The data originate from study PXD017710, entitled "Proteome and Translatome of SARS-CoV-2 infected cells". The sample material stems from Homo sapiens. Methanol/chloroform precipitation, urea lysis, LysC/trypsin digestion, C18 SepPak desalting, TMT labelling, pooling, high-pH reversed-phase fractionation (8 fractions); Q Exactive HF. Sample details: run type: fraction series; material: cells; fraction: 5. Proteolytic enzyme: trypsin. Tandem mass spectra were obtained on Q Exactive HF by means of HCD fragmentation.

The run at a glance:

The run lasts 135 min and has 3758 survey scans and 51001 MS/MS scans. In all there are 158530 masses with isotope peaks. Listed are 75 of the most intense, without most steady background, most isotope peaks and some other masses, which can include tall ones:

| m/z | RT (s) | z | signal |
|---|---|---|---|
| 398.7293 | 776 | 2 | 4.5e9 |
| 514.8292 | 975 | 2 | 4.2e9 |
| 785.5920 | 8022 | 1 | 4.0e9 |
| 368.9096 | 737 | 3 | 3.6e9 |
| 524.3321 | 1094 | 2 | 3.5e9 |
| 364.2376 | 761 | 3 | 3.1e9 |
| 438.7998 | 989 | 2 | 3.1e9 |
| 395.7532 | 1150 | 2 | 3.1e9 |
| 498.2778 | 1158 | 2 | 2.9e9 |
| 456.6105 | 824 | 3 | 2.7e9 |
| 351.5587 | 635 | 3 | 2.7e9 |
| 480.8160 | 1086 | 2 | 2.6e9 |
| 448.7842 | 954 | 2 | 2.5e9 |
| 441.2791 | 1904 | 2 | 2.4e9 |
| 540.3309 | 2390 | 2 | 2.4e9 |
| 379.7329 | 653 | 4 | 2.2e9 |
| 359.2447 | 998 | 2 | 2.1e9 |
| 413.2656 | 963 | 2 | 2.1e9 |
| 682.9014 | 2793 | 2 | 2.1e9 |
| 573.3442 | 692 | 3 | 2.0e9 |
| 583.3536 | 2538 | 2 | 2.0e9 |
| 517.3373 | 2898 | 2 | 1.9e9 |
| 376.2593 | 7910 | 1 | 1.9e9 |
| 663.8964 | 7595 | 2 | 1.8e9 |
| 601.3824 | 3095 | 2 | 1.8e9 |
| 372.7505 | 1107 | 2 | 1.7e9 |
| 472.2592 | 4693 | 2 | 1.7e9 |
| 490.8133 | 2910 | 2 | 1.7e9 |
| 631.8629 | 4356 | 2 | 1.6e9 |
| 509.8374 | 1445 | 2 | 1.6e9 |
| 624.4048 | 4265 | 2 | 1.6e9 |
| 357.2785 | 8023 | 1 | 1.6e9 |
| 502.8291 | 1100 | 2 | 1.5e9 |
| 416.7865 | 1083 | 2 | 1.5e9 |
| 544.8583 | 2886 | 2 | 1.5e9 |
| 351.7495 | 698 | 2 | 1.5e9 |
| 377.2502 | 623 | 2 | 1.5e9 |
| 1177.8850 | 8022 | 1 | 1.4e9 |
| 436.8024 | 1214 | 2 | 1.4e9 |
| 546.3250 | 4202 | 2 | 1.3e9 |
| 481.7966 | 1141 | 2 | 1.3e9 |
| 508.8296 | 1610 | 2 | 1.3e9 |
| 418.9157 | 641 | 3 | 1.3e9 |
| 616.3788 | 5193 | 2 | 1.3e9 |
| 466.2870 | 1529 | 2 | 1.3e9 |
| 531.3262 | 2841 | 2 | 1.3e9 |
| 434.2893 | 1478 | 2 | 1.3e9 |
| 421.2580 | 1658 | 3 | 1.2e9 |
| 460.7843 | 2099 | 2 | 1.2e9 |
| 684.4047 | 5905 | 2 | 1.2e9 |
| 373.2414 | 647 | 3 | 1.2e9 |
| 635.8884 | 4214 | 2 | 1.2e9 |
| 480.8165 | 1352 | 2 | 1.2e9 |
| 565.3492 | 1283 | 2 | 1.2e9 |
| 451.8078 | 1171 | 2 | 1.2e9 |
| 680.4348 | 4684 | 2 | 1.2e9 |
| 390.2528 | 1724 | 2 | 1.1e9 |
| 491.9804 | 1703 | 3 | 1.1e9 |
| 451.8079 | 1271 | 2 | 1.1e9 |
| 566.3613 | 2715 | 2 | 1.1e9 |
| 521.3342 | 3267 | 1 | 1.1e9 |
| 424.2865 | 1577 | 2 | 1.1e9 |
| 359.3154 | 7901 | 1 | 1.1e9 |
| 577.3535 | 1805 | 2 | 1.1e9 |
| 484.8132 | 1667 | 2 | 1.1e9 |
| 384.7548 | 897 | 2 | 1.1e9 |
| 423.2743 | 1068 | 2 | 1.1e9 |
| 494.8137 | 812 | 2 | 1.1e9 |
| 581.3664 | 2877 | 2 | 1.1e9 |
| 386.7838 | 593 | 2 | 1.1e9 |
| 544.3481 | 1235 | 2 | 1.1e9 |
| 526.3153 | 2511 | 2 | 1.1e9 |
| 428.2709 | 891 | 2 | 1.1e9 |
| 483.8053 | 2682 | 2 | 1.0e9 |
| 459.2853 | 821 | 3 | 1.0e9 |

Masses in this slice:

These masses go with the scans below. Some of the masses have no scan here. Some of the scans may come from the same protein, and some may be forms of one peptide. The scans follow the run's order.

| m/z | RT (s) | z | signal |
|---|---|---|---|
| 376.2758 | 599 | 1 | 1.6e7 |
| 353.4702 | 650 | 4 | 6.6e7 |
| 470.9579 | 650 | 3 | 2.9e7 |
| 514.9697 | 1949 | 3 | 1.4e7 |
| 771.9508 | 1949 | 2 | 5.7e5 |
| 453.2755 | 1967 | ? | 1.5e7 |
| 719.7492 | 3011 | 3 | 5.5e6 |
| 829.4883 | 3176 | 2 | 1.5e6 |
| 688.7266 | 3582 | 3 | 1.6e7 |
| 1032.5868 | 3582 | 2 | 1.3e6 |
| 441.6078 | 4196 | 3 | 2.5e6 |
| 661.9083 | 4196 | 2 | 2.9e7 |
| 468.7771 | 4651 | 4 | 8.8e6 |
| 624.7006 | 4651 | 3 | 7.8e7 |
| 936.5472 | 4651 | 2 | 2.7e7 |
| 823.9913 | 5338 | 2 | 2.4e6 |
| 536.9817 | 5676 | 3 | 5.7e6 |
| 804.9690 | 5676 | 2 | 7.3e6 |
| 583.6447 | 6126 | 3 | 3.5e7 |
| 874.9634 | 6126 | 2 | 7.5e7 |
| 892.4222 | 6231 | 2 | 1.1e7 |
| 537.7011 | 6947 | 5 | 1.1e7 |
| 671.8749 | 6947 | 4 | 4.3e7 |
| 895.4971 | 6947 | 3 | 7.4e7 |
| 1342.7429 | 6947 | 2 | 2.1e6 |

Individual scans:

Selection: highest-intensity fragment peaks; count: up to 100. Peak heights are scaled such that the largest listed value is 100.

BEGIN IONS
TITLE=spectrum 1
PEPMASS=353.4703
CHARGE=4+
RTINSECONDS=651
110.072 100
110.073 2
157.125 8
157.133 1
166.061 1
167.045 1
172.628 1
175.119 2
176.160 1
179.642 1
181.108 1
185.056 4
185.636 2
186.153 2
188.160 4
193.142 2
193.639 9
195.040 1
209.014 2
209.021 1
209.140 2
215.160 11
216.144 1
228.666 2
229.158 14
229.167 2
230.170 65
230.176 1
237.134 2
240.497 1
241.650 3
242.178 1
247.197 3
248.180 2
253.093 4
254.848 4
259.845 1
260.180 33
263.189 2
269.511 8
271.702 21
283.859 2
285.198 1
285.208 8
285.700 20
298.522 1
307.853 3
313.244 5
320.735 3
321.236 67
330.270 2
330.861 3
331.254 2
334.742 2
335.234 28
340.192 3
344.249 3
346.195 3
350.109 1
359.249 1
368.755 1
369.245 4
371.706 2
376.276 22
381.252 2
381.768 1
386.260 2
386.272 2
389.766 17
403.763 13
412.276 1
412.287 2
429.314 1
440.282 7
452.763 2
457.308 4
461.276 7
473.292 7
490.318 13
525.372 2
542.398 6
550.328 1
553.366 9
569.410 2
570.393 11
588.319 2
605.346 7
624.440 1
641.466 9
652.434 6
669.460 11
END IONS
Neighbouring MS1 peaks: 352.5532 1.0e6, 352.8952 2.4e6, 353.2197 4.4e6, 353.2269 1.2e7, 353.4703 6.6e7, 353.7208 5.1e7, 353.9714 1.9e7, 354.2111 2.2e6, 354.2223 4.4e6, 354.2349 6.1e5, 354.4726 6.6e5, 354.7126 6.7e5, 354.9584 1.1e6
Peak assignments: 376.28 y1 +K[TMT6plex]; 490.32 y2 +N; 605.35 y3 +D; 371.71 y4++ +H; 386.27 b1 +[TMT6plex]-R; 193.64 b1++; 457.31 b2 +A; 229.16 b2++; 570.39 b3 +I; 285.70 b3++; 669.46 b4 +V; 335.23 b4++; 403.76 b5++ +H; 269.51 b5+++; 461.28 b6++ +D; 307.85 b6+++; 359.25 y1-NH3; 473.29 y2-NH3; 588.32 y3-NH3; 440.28 b2-NH3; 553.37 b3-NH3; 652.43 b4-NH3; 452.76 b6-NH3++; 429.31 a2; 542.40 a3; 641.47 a4; 209.14 VH-CO internal; 237.13 VH internal; 253.09 HD internal; 110.07 imm H; 230.17 cleaved tag
Sequence: [TMT6plex]-RAIVHDNK[TMT6plex], probability 99%
Protein: Filamin-B (FLNB, O75369)

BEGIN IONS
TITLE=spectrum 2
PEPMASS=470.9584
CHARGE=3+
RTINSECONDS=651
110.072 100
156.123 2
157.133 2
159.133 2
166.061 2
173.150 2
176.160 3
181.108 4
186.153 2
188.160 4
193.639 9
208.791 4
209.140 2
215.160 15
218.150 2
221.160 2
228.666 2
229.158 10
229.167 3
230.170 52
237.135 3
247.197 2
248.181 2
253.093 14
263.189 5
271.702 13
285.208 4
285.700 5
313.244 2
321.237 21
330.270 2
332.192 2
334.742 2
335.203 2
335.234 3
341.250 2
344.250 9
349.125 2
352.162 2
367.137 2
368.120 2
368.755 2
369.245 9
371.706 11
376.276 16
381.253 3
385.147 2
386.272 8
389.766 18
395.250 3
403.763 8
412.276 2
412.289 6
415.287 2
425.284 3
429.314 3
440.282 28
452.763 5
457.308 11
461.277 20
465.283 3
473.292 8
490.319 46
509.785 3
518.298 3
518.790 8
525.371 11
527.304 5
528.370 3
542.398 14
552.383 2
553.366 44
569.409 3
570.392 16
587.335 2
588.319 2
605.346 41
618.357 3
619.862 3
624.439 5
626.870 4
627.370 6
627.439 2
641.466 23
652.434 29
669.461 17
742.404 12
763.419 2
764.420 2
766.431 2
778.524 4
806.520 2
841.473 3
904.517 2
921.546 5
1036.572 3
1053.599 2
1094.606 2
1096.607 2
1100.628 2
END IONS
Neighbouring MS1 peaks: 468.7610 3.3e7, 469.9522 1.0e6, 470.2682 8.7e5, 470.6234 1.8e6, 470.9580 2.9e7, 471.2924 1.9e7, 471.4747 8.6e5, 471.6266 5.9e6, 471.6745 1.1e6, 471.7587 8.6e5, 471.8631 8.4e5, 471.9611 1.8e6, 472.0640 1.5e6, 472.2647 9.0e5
The same neutral mass as scan 1, at another charge and at about the same time. Recurring here: scan 1's b4, b4++, b5++, b6++, y1, y2, y3 and y4++.
Peak assignments: 376.28 y1 +K[TMT6plex]; 490.32 y2 +N; 605.35 y3 +D; 742.40 y4 +H; 371.71 y4++; 841.47 y5 +V; 386.27 b1 +[TMT6plex]-R; 193.64 b1++; 457.31 b2 +A; 229.16 b2++; 570.39 b3 +I; 285.70 b3++; 669.46 b4 +V; 335.23 b4++; 806.52 b5 +H; 403.76 b5++; 921.55 b6 +D; 461.28 b6++; 518.30 b7++ +N; 473.29 y2-NH3; 587.34 y3-H2O; 588.32 y3-NH3; 440.28 b2-NH3; 552.38 b3-H2O; 553.37 b3-NH3; 652.43 b4-NH3; 395.25 b5-NH3++; 904.52 b6-NH3; 452.76 b6-NH3++; 509.79 b7-NH3++; 429.31 a2; 542.40 a3; 641.47 a4; 778.52 a5; 465.28 precursor-NH3+++; 209.14 VH-CO internal; 237.14 VH internal; 253.09 HD internal; 352.16 VHD internal; 367.14 HDN internal; 110.07 imm H; 230.17 cleaved tag
Sequence: [TMT6plex]-RAIVHDNK[TMT6plex], probability 99%
Protein: Filamin-B (FLNB, O75369)

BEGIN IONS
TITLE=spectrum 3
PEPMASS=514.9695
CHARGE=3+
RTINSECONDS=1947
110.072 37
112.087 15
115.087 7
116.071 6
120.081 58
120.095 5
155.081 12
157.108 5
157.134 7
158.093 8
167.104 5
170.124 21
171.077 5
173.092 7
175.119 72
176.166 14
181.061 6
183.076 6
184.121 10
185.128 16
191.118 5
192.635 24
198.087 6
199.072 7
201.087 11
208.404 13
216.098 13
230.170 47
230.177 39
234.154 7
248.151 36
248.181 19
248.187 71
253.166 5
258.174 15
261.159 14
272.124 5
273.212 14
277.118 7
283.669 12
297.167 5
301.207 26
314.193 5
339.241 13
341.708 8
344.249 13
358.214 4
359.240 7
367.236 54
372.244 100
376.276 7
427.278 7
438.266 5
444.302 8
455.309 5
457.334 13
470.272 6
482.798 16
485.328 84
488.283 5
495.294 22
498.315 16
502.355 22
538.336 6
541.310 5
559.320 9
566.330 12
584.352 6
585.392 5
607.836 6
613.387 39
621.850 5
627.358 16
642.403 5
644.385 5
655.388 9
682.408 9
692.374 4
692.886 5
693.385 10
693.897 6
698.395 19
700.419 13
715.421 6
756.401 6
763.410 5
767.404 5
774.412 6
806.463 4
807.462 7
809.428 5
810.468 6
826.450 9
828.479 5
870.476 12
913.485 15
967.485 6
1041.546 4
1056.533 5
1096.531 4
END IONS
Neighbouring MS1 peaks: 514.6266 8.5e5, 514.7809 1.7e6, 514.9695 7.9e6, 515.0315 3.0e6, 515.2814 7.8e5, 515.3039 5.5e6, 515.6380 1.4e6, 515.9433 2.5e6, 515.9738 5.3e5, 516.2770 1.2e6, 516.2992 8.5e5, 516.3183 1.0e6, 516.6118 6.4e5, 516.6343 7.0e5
Peak assignments: 175.12 y1 +R; 444.30 y3 +LR; 258.17 y4++ +A; 644.39 y5 +E; 715.42 y6 +A; 358.21 y6++; 621.85 y11++; 301.21 b1 +[TMT6plex]-A; 372.24 b2 +A; 485.33 b3 +L; 613.39 b4 +Q; 700.42 b5 +S; 828.48 b6 +Q; 157.11 y1-H2O; 158.09 y1-NH3; 314.19 y2-NH3; 427.28 y3-NH3; 498.32 y4-NH3; 627.36 y5-NH3; 698.40 y6-NH3; 826.45 y7-NH3; 913.49 y8-NH3; 1041.55 y9-NH3; 682.41 b5-H2O; 810.47 b6-H2O; 273.21 a1; 344.25 a2; 457.33 a3; 585.39 a4; 272.12 AEA internal; 470.27 EALR internal; 112.09 imm R-NH3; 230.17 cleaved tag
Sequence: [TMT6plex]-AALQSQAEALRR, probability 99%
Protein: Immunity-related GTPase family Q protein (IRGQ, Q8WZA9)

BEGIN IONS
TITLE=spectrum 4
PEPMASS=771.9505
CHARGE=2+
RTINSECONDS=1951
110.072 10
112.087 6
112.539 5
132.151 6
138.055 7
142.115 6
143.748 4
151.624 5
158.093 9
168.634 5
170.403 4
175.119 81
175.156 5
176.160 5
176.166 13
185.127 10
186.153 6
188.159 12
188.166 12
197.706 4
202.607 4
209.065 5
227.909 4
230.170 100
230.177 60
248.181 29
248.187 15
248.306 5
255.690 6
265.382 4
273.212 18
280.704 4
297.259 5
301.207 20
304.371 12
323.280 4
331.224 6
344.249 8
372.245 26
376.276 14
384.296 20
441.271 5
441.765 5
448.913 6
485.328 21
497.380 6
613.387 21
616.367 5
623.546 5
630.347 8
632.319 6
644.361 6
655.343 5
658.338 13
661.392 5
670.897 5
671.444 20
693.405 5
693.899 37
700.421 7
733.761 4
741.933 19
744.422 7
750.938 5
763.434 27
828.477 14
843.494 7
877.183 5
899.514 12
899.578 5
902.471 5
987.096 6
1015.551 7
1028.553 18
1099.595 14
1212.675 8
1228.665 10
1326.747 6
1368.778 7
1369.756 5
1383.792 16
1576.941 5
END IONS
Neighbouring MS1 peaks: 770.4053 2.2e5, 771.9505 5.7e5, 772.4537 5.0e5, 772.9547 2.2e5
Same neutral mass as scan 3, in a different charge state and at about the same time. Shared peaks include that scan's b1, b2, b3, b4, b5, b6 and y1.
Peak assignments: 175.12 y1 +R; 331.22 y2 +R; 301.21 b1 +[TMT6plex]-A; 372.25 b2 +A; 485.33 b3 +L; 613.39 b4 +Q; 700.42 b5 +S; 828.48 b6 +Q; 899.51 b7 +A; 1028.55 b8 +E; 1099.60 b9 +A; 1212.68 b10 +L; 1368.78 b11 +R; 158.09 y1-NH3; 273.21 a1; 344.25 a2; 763.43 precursor-NH3++; 112.09 imm R-NH3; 230.17 cleaved tag
Sequence: [TMT6plex]-AALQSQAEALRR, probability 99%
Protein: Immunity-related GTPase family Q protein (IRGQ, Q8WZA9)

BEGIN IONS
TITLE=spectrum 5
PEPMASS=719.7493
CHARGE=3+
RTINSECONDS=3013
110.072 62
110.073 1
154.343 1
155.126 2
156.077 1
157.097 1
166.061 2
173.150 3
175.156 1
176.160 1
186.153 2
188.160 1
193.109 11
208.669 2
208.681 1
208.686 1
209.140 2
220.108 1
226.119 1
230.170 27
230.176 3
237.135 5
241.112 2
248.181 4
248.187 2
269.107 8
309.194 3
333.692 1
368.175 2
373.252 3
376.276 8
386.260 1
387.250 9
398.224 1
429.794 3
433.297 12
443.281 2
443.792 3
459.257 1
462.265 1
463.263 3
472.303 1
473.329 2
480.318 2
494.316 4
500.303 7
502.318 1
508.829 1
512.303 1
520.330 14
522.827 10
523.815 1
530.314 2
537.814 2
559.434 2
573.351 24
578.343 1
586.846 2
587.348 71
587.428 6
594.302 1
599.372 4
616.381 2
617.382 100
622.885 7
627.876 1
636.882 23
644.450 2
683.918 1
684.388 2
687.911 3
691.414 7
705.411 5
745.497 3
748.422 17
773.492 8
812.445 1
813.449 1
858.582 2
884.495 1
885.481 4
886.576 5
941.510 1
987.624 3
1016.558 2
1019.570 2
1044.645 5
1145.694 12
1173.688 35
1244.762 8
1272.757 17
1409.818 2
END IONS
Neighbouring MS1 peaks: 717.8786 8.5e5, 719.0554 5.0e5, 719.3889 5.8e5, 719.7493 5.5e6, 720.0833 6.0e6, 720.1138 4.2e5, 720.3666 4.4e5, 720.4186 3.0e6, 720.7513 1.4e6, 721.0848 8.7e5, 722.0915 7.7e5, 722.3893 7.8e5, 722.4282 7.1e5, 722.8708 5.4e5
Peak assignments: 376.28 y1 +K[TMT6plex]; 433.30 y2 +G; 520.33 y3 +S; 617.38 y4 +P; 309.19 y4++; 748.42 y5 +M; 885.48 y6 +H; 587.43 b1 +[TMT6plex]-K[TMT6plex]; 644.45 b2 +G; 773.49 b3 +E; 387.25 b3++; 886.58 b4 +I; 443.79 b4++; 987.62 b5 +T; 494.32 b5++; 1044.65 b6 +G; 522.83 b6++; 1173.69 b7 +E; 587.35 b7++; 1272.76 b8 +V; 636.88 b8++; 1409.82 b9 +H; 705.41 b9++; 502.32 y3-H2O; 599.37 y4-H2O; 578.34 b7-H2O++; 627.88 b8-H2O++; 559.43 a1; 745.50 a3; 858.58 a4; 1145.69 a7; 1244.76 a8; 209.14 VH-CO internal; 237.14 VH internal; 241.11 HM-CO internal; 269.11 HM internal; 368.18 VHM internal; 110.07 imm H; 230.17 cleaved tag
Sequence: [TMT6plex]-K[TMT6plex]GEITGEVHMPSGK[TMT6plex], probability 99%
Protein: Filamin-B (FLNB, O75369)

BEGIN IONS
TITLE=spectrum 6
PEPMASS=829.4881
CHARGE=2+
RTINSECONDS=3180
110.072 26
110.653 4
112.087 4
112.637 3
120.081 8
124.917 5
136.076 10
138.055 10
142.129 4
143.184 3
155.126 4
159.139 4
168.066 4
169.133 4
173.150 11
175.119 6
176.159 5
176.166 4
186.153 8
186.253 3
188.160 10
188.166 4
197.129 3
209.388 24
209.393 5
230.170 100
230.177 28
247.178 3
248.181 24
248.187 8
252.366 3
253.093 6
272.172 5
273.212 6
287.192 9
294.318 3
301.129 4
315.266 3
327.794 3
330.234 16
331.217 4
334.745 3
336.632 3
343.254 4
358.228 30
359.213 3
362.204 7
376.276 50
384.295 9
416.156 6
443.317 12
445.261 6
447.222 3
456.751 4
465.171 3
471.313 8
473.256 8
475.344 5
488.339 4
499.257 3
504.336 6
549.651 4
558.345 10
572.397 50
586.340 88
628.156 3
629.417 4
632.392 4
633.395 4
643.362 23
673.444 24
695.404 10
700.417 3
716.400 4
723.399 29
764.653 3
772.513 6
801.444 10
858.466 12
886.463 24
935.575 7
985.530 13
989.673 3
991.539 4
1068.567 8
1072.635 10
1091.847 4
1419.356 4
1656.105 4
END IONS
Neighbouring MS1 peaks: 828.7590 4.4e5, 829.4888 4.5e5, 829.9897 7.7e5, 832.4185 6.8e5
Peak assignments: 376.28 y1 +K[TMT6plex]; 475.34 y2 +V; 572.40 y3 +P; 673.44 y4 +T; 772.51 y5 +V; 935.58 y6 +Y; 1072.64 y7 +H; 287.19 b1 +[TMT6plex]-G; 358.23 b2 +A; 471.31 b3 +I; 586.34 b4 +D; 723.40 b5 +H; 362.20 b5++; 886.46 b6 +Y; 985.53 b7 +V; 1068.57 b8-H2O; 330.23 a2; 443.32 a3; 558.35 a4; 695.40 a5; 858.47 a6; 169.13 PV-CO internal; 197.13 PV internal; 253.09 DH internal; 301.13 HY internal; 416.16 DHY internal; 110.07 imm H; 136.08 imm Y; 230.17 cleaved tag
Sequence: [TMT6plex]-GAIDHYVTPVK[TMT6plex], probability 99%
Protein: Large ribosomal subunit protein uL16m (MRPL16, Q9NX20)

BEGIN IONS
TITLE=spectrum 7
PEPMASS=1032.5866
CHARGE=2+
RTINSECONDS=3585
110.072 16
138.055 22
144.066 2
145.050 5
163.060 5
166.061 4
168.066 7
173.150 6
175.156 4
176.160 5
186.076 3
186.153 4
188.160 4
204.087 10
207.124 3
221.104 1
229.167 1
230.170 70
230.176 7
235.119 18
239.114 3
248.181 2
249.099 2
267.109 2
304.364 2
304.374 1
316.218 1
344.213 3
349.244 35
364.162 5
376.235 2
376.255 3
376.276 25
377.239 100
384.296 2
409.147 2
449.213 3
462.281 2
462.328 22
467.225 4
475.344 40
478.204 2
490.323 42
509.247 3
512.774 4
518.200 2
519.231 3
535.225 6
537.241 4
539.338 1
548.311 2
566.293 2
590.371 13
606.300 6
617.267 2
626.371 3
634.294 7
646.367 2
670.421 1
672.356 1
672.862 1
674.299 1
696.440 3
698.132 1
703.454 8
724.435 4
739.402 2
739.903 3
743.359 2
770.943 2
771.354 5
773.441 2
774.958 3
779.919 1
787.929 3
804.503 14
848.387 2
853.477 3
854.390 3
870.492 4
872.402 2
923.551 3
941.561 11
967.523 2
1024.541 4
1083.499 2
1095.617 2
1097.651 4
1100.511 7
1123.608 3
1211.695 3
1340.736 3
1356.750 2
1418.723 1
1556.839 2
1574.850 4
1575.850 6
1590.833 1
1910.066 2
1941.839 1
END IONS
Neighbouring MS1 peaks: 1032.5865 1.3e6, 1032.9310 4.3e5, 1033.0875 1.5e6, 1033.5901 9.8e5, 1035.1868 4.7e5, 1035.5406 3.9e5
Peak assignments: 376.28 y1 +K[TMT6plex]; 475.34 y2 +V; 590.37 y3 +D; 703.45 y4 +I; 804.50 y5 +T; 941.56 y6 +H; 1097.65 y8 +GV; 1211.70 y9 +N; 1340.74 y10 +E; 739.40 y11++ +H; 1574.85 y12 +P; 787.93 y12++; 377.24 b1 +[TMT6plex]-F; 490.32 b2 +I; 724.44 b4 +PH; 853.48 b5 +E; 967.52 b6 +N; 1024.54 b7 +G; 512.77 b7++; 1123.61 b8 +V; 923.55 y6-H2O; 1556.84 y12-H2O; 672.36 b10-H2O++; 349.24 a1; 462.33 a2; 696.44 a4; 1095.62 a8; 207.12 PH-CO internal; 221.10 HT-H2O internal; 235.12 PH internal; 239.11 HT internal; 249.10 HE-H2O internal; 267.11 HE internal; 364.16 PHE internal; 467.23 HTID internal; 478.20 PHEN internal; 535.23 PHENG internal; 634.29 PHENGV internal; 110.07 imm H; 230.17 cleaved tag; 672.86 b10-H2O++ isotope; 739.90 y11++ isotope; 1575.85 y12 isotope
Sequence: [TMT6plex]-FIPHENGVHTIDVK[TMT6plex], probability 99%
Protein: Filamin-B (FLNB, O75369)

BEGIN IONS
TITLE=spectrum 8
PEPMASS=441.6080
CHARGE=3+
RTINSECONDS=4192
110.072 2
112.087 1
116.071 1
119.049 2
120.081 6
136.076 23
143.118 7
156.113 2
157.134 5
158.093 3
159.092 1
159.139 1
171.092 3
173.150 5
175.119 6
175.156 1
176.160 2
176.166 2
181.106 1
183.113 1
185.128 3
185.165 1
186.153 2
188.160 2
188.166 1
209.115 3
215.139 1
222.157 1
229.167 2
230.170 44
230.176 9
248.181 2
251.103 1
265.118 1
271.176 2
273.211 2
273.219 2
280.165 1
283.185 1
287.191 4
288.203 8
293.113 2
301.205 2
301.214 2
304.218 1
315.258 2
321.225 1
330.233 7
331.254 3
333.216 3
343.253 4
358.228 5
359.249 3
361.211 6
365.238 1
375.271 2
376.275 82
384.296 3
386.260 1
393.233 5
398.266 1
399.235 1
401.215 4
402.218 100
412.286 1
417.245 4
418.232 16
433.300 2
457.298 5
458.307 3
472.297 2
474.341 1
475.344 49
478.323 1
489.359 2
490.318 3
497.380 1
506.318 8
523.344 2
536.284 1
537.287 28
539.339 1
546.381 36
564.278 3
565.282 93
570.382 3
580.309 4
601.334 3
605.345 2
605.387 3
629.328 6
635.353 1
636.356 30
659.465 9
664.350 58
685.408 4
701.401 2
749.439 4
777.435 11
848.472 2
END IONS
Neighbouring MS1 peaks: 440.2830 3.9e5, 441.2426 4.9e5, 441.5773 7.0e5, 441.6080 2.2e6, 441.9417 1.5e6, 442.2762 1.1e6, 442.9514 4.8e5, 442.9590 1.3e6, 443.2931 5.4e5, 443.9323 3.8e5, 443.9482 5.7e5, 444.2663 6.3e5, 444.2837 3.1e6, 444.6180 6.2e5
Peak assignments: 376.28 y1 +K[TMT6plex]; 475.34 y2 +V; 546.38 y3 +A; 659.47 y4 +L; 330.23 y4++; 287.19 b1 +[TMT6plex]-G; 402.22 b2 +D; 565.28 b3 +Y; 664.35 b4 +V; 777.44 b5 +L; 848.47 b6 +A; 359.25 y1-NH3; 537.29 a3; 636.36 a4; 749.44 a5; 157.13 LA-CO internal; 185.13 LA internal; 136.08 imm Y; 230.17 cleaved tag
Sequence: [TMT6plex]-GDYVLAVK[TMT6plex], probability 99%
Protein: Filamin-B (FLNB, O75369)

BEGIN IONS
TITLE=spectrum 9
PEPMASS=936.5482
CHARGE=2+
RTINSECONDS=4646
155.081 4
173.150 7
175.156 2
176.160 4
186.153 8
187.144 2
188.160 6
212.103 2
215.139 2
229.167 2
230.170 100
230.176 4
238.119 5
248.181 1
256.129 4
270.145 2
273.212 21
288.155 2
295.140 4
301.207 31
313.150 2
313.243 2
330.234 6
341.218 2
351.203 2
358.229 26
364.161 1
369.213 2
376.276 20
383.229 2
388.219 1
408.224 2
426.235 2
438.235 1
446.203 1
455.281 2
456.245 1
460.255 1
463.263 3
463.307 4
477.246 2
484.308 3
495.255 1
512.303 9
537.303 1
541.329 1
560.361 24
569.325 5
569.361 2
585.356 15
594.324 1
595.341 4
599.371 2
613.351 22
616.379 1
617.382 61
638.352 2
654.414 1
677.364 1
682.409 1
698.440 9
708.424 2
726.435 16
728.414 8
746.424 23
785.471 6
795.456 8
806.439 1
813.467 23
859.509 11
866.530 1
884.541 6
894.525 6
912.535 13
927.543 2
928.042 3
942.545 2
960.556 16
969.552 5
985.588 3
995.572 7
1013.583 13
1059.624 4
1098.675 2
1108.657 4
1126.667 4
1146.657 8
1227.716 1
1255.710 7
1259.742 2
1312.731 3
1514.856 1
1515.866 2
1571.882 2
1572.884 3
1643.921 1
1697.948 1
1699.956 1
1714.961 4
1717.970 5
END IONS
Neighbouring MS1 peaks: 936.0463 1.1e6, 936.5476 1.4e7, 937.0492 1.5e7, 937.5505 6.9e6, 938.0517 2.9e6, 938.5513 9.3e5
Peak assignments: 376.28 y1 +K[TMT6plex]; 463.31 y2 +S; 560.36 y3 +P; 617.38 y4 +G; 746.42 y5 +E; 859.51 y6 +I; 960.56 y7 +T; 1059.62 y8 +V; 1146.66 y9 +S; 1259.74 y10 +L; 1514.86 y13 +PGT; 1571.88 y14 +G; 301.21 b1 +[TMT6plex]-A; 358.23 b2 +G; 455.28 b3 +P; 512.30 b4 +G; 613.35 b5 +T; 726.44 b6 +L; 813.47 b7 +S; 912.54 b8 +V; 1013.58 b9 +T; 1126.67 b10 +I; 1255.71 b11 +E; 1312.73 b12 +G; 599.37 y4-H2O; 728.41 y5-H2O; 942.55 y7-H2O; 595.34 b5-H2O; 708.42 b6-H2O; 795.46 b7-H2O; 894.53 b8-H2O; 995.57 b9-H2O; 1108.66 b10-H2O; 273.21 a1; 330.23 a2; 484.31 a4; 585.36 a5; 698.44 a6; 785.47 a7; 884.54 a8; 985.59 a9; 1098.68 a10; 1227.72 a11; 927.54 precursor-H2O++; 155.08 GP internal; 187.14 TL-CO internal; 212.10 GPG internal; 215.14 TL internal; 238.12 PGT-H2O internal; 256.13 PGT internal; 270.15 SVT-H2O internal; 288.16 SVT internal; 313.15 GPGT internal; 369.21 PGTL internal; 456.25 PGTLS internal; 230.17 cleaved tag; 928.04 precursor-H2O++ isotope; 1515.87 y13 isotope; 1572.88 y14 isotope
Sequence: [TMT6plex]-AGPGTLSVTIEGPSK[TMT6plex], probability 99%
Protein: Filamin-B (FLNB, O75369)

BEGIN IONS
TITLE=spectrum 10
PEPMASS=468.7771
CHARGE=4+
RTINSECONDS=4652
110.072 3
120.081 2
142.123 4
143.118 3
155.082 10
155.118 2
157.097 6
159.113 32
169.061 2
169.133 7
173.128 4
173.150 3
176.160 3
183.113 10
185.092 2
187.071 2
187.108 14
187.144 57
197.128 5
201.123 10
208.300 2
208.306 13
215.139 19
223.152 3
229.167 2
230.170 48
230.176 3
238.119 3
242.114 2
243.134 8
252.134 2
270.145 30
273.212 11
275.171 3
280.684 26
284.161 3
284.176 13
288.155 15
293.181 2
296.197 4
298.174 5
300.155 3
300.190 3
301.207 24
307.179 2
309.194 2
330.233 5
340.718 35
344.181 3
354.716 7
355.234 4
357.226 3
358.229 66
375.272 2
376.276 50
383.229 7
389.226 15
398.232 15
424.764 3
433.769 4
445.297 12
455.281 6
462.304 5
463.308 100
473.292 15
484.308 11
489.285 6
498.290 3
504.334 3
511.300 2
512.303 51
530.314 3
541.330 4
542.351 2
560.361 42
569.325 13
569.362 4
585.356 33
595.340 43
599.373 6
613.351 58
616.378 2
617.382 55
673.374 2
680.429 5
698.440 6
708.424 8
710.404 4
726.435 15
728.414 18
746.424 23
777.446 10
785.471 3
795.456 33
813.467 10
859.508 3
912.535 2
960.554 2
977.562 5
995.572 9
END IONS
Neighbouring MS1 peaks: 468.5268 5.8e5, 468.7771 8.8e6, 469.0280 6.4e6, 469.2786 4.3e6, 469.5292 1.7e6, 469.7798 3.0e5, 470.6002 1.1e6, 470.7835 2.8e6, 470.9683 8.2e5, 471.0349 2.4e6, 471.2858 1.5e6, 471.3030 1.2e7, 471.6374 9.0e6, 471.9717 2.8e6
The same neutral mass as scan 9, at another charge and at about the same time. Shared peaks include that scan's b8, y1, y2, y3, y4, y5, y6 and y7.
Peak assignments: 376.28 y1 +K[TMT6plex]; 463.31 y2 +S; 560.36 y3 +P; 280.68 y3++; 617.38 y4 +G; 309.19 y4++; 746.42 y5 +E; 859.51 y6 +I; 960.55 y7 +T; 530.31 y8++ +V; 301.21 b1 +[TMT6plex]-A; 358.23 b2 +G; 455.28 b3 +P; 512.30 b4 +G; 613.35 b5 +T; 726.44 b6 +L; 813.47 b7 +S; 912.54 b8 +V; 445.30 y2-H2O; 223.15 y2-H2O++; 542.35 y3-H2O; 599.37 y4-H2O; 300.19 y4-H2O++; 728.41 y5-H2O; 777.45 y14-H2O++; 595.34 b5-H2O; 708.42 b6-H2O; 795.46 b7-H2O; 995.57 b9-H2O; 273.21 a1; 330.23 a2; 484.31 a4; 585.36 a5; 698.44 a6; 785.47 a7; 155.08 GP internal; 157.10 PS-CO internal; 159.11 SV-CO internal; 169.06 EG-H2O internal; 173.13 LS-CO internal; 183.11 LS-H2O internal; 185.09 PS internal; 187.07 EG internal; 187.11 SV internal; 187.14 TL-CO internal; 197.13 TL-H2O internal; 201.12 LS internal; 215.14 TL internal; 242.11 GPS internal; 243.13 IE internal; 270.15 SVT-H2O internal; 288.16 SVT internal; 300.16 IEG internal; 344.18 TIE internal; 230.17 cleaved tag
Sequence: [TMT6plex]-AGPGTLSVTIEGPSK[TMT6plex], probability 99%
Protein: Filamin-B (FLNB, O75369)

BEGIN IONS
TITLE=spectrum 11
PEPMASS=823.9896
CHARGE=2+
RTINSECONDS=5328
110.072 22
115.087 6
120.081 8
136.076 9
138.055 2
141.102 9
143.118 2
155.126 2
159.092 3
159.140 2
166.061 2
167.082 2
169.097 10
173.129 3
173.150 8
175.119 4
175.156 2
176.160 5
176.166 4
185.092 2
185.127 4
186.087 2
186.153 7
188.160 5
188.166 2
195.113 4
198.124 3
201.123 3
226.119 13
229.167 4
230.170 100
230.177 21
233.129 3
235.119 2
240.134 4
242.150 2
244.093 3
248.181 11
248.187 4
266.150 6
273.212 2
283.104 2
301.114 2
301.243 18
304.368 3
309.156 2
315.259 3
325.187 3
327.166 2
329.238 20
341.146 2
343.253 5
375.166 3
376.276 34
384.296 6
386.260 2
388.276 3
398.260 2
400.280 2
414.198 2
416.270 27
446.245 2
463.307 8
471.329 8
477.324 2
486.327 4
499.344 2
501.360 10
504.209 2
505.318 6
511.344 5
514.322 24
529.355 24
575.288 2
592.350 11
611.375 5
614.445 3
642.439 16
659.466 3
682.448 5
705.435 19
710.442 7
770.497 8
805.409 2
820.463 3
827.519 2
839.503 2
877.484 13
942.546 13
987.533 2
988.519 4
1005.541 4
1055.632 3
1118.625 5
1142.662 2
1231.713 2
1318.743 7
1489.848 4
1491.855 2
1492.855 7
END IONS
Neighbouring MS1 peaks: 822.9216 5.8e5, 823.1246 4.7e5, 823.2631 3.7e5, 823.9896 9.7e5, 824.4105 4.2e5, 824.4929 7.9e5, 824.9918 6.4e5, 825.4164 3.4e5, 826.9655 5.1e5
Peak assignments: 376.28 y1 +K[TMT6plex]; 505.32 y2 +E; 592.35 y3 +S; 705.44 y4 +L; 820.46 y5 +D; 877.48 y6 +G; 1005.54 y7 +Q; 1118.63 y8 +L; 1231.71 y9 +L; 1318.74 y10 +S; 329.24 b1 +[TMT6plex]-V; 416.27 b2 +S; 529.36 b3 +L; 642.44 b4 +L; 770.50 b5 +Q; 827.52 b6 +G; 942.55 b7 +D; 1055.63 b8 +L; 1142.66 b9 +S; 987.53 y7-H2O; 988.52 y7-NH3; 398.26 b2-H2O; 511.34 b3-H2O; 301.24 a1; 388.28 a2; 501.36 a3; 614.45 a4; 301.11 QGD internal; 414.20 LQGD internal; 230.17 cleaved tag
Sequence: [TMT6plex]-VSLLQGDLSEK[TMT6plex], probability 99%
Protein: ELKS/Rab6-interacting/CAST family member 1 (ERC1, Q8IUD2)

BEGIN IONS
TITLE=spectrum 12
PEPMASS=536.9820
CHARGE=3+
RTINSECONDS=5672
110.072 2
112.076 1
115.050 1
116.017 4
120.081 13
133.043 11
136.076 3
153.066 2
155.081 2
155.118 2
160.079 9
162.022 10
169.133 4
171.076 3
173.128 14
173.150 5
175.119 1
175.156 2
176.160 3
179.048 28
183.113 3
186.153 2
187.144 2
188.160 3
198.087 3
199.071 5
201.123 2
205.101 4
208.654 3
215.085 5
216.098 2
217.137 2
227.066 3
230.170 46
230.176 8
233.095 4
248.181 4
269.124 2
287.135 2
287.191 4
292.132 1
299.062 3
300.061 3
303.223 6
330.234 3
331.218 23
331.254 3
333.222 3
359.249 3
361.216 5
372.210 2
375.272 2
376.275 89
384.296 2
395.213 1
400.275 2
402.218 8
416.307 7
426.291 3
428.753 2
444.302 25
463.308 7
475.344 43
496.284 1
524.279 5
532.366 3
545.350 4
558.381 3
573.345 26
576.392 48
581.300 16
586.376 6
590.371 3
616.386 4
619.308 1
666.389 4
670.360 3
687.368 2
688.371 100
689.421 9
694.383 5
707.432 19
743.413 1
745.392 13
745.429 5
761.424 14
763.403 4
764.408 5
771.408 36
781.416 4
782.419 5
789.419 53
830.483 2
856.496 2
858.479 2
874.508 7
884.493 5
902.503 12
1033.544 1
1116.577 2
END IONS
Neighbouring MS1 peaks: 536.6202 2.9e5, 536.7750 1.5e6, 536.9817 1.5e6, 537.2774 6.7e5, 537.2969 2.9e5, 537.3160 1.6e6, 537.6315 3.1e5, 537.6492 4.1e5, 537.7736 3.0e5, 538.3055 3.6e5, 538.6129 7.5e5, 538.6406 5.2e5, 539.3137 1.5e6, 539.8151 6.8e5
Peak assignments: 376.28 y1 +K[TMT6plex]; 475.34 y2 +V; 576.39 y3 +T; 707.43 y4 +M; 331.22 b1 +[TMT6plex]-T; 444.30 b2 +I; 573.35 b3 +E; 688.37 b4 +D; 789.42 b5 +T; 902.50 b6 +L; 1033.54 b7 +M; 359.25 y1-NH3; 558.38 y3-H2O; 689.42 y4-H2O; 426.29 b2-H2O; 670.36 b4-H2O; 771.41 b5-H2O; 884.49 b6-H2O; 1116.58 b8-H2O; 303.22 a1; 416.31 a2; 545.35 a3; 761.42 a5; 874.51 a6; 173.13 TV-CO internal; 183.11 TV-H2O internal; 201.12 TV internal; 205.10 MT-CO internal; 215.09 MT-H2O internal; 233.10 MT internal; 230.17 cleaved tag
Sequence: [TMT6plex]-TIEDTLMTVK[TMT6plex], probability 99%
Protein: Arfaptin-1 (ARFIP1, P53367)

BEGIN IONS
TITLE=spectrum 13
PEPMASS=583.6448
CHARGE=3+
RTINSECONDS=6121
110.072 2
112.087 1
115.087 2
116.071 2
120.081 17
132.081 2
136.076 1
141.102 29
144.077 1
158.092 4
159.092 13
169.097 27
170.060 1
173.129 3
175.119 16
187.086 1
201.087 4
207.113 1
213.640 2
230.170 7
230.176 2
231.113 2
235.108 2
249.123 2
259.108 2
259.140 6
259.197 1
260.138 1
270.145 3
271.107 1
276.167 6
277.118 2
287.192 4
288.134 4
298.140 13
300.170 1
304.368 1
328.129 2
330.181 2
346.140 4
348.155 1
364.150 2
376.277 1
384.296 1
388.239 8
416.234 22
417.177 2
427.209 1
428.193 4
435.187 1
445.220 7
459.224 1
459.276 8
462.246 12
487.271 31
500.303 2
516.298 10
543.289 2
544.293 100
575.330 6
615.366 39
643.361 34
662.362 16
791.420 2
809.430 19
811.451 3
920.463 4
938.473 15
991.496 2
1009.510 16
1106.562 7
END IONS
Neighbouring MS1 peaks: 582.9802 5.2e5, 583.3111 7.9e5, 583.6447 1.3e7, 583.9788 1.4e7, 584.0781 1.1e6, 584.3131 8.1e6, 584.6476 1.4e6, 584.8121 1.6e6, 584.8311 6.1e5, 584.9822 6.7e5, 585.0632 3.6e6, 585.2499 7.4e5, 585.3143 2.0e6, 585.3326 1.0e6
Peak assignments: 175.12 y1 +R; 276.17 y2 +T; 462.25 y3 +W; 575.33 y4 +I; 662.36 y5 +S; 809.43 y6 +F; 938.47 y7 +E; 1009.51 y8 +A; 1106.56 y9 +P; 287.19 b1 +[TMT6plex]-G; 416.23 b2 +E; 487.27 b3 +A; 544.29 b4 +G; 643.36 b5 +V; 811.45 b7 +PA; 158.09 y1-NH3; 259.14 y2-NH3; 445.22 y3-NH3; 791.42 y6-H2O; 920.46 y7-H2O; 991.50 y8-H2O; 259.20 a1; 388.24 a2; 459.28 a3; 516.30 a4; 615.37 a5; 141.10 PA-CO internal; 169.10 PA internal; 201.09 EA internal; 207.11 FS-CO internal; 235.11 FS internal; 249.12 EF-CO internal; 259.11 EF-H2O internal; 260.14 WT-CO internal; 277.12 EF internal; 288.13 WT internal; 298.14 PAE internal; 300.17 IW internal; 346.14 EFS-H2O internal; 348.16 AEF internal; 364.15 EFS internal; 435.19 AEFS internal; 112.09 imm R-NH3; 120.08 imm F; 159.09 imm W; 230.17 cleaved tag
Sequence: [TMT6plex]-GEAGVPAEFSIWTR, probability 99%
Protein: Filamin-B (FLNB, O75369)

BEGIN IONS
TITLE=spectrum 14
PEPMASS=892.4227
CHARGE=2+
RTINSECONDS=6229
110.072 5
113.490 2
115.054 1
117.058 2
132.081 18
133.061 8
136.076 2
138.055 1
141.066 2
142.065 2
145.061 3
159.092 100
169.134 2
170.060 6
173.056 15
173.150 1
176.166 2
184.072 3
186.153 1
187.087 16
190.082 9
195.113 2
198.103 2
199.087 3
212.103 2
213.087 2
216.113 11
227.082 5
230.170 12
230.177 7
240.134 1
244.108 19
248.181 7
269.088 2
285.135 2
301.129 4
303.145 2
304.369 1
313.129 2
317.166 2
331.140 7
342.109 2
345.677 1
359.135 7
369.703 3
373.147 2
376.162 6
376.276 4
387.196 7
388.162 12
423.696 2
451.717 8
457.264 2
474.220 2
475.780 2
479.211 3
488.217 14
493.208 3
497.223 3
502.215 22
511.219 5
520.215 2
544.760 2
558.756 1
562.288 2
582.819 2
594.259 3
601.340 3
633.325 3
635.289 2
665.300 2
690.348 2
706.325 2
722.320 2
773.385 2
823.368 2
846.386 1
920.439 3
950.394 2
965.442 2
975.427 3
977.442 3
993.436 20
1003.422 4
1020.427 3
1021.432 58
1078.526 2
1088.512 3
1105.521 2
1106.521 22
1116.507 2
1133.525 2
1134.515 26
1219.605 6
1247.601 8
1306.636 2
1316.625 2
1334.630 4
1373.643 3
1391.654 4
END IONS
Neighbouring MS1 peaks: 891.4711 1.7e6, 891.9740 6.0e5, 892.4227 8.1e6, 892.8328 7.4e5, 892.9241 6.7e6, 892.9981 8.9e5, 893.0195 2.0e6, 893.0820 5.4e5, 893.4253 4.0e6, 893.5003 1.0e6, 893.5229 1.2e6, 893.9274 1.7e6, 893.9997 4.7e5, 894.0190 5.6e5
Peak assignments: no assignments
Sequence: no confident match

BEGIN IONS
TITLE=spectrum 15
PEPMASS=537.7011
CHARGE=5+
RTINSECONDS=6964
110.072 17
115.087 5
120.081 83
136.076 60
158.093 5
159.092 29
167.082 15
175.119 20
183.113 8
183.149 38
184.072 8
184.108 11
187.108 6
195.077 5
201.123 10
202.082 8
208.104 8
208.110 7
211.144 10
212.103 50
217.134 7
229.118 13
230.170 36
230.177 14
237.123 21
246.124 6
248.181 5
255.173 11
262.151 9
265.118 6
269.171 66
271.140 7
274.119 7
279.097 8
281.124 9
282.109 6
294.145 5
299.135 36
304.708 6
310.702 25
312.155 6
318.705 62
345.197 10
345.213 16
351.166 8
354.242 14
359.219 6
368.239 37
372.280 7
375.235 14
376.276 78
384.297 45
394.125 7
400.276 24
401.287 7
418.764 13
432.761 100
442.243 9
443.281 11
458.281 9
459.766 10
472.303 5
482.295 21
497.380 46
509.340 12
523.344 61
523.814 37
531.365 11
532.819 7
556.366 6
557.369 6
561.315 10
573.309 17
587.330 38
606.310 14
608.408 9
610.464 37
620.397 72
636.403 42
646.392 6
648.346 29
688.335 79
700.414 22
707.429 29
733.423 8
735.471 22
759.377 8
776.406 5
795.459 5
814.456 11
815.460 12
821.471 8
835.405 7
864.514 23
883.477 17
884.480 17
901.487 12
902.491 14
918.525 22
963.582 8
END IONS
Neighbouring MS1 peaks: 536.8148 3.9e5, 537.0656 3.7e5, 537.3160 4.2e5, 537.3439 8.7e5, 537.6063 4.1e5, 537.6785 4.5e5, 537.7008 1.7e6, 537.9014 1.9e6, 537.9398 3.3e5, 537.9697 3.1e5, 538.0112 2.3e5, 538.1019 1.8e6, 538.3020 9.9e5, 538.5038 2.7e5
Peak assignments: 376.28 y1 +K[TMT6plex]; 523.34 y2 +F; 620.40 y3 +P; 310.70 y3++; 707.43 y4 +S; 821.47 y5 +N; 918.53 y6 +P; 459.77 y6++; 400.28 b2 +[TMT6plex]-GL; 269.17 b3++ +H; 636.40 b4 +V; 318.71 b4++; 735.47 b5 +V; 368.24 b5++; 864.51 b6 +E; 432.76 b6++; 963.58 b7 +V; 482.30 b7++; 532.82 b8++ +T; 345.21 y4-H2O++; 523.81 b8-H2O++; 372.28 a2; 509.34 a3; 608.41 a4; 183.11 VT-H2O internal; 183.15 PI-CO internal; 184.07 NS-H2O internal; 184.11 PN-CO internal; 201.12 VT internal; 202.08 NS internal; 211.14 PI internal; 212.10 PN internal; 229.12 VE internal; 237.12 TY-CO internal; 265.12 TY internal; 279.10 YD internal; 281.12 PNS-H2O internal; 299.14 PNS internal; 312.16 DVP internal; 394.13 YDD internal; 110.07 imm H; 120.08 imm F; 136.08 imm Y; 230.17 cleaved tag
Sequence: [TMT6plex]-GLHVVEVTYDDVPIPNSPFK[TMT6plex], probability 99%
Protein: Filamin-B (FLNB, O75369)
Probable co-eluting peptide: [TMT6plex]-DLDDFQSWLSR, charge 3, m/z 537.61; its peaks: 175.12 y1; 262.15 y2; 375.24 y3; 458.28 b2; 561.32 y4; 573.31 b3; 648.35 y5; 688.34 b4; 776.41 y6; 835.41 b5

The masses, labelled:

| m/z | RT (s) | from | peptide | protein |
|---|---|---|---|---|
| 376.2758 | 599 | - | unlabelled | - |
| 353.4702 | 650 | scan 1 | [TMT6plex]-RAIVHDNK[TMT6plex] | FLNB |
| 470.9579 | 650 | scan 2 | [TMT6plex]-RAIVHDNK[TMT6plex] | FLNB |
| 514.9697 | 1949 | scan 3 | [TMT6plex]-AALQSQAEALRR | IRGQ |
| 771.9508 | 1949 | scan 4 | [TMT6plex]-AALQSQAEALRR | IRGQ |
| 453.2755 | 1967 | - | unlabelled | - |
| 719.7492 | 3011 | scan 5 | [TMT6plex]-K[TMT6plex]GEITGEVHMPSGK[TMT6plex] | FLNB |
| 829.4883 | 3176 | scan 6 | [TMT6plex]-GAIDHYVTPVK[TMT6plex] | MRPL16 |
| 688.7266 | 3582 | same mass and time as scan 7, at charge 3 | [TMT6plex]-FIPHENGVHTIDVK[TMT6plex] | FLNB |
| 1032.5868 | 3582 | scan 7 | [TMT6plex]-FIPHENGVHTIDVK[TMT6plex] | FLNB |
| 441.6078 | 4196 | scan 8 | [TMT6plex]-GDYVLAVK[TMT6plex] | FLNB |
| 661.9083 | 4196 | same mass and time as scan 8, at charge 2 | [TMT6plex]-GDYVLAVK[TMT6plex] | FLNB |
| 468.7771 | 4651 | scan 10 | [TMT6plex]-AGPGTLSVTIEGPSK[TMT6plex] | FLNB |
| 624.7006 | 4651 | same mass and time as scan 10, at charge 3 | [TMT6plex]-AGPGTLSVTIEGPSK[TMT6plex] | FLNB |
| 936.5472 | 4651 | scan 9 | [TMT6plex]-AGPGTLSVTIEGPSK[TMT6plex] | FLNB |
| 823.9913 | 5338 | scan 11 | [TMT6plex]-VSLLQGDLSEK[TMT6plex] | ERC1 |
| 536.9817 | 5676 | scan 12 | [TMT6plex]-TIEDTLMTVK[TMT6plex] | ARFIP1 |
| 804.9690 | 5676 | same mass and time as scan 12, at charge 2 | [TMT6plex]-TIEDTLMTVK[TMT6plex] | ARFIP1 |
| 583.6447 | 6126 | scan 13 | [TMT6plex]-GEAGVPAEFSIWTR | FLNB |
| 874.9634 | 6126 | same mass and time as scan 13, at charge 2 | [TMT6plex]-GEAGVPAEFSIWTR | FLNB |
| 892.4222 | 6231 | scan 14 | unlabelled | - |
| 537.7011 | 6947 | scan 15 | [TMT6plex]-GLHVVEVTYDDVPIPNSPFK[TMT6plex] | FLNB |
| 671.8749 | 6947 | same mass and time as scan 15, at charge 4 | [TMT6plex]-GLHVVEVTYDDVPIPNSPFK[TMT6plex] | FLNB |
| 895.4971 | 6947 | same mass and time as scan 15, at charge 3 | [TMT6plex]-GLHVVEVTYDDVPIPNSPFK[TMT6plex] | FLNB |
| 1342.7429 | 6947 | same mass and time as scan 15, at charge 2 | [TMT6plex]-GLHVVEVTYDDVPIPNSPFK[TMT6plex] | FLNB |

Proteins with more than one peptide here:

- Scans 1, 2, 5, 7, 8, 9, 10, 13 and 15: 7 peptides of Filamin-B (FLNB, O75369). These scans cover residues 1300-1319, 1565-1572, 1757-1770, 2206-2219, 2347-2360, 2412-2426 and 2579-2586 of its 2602 residues.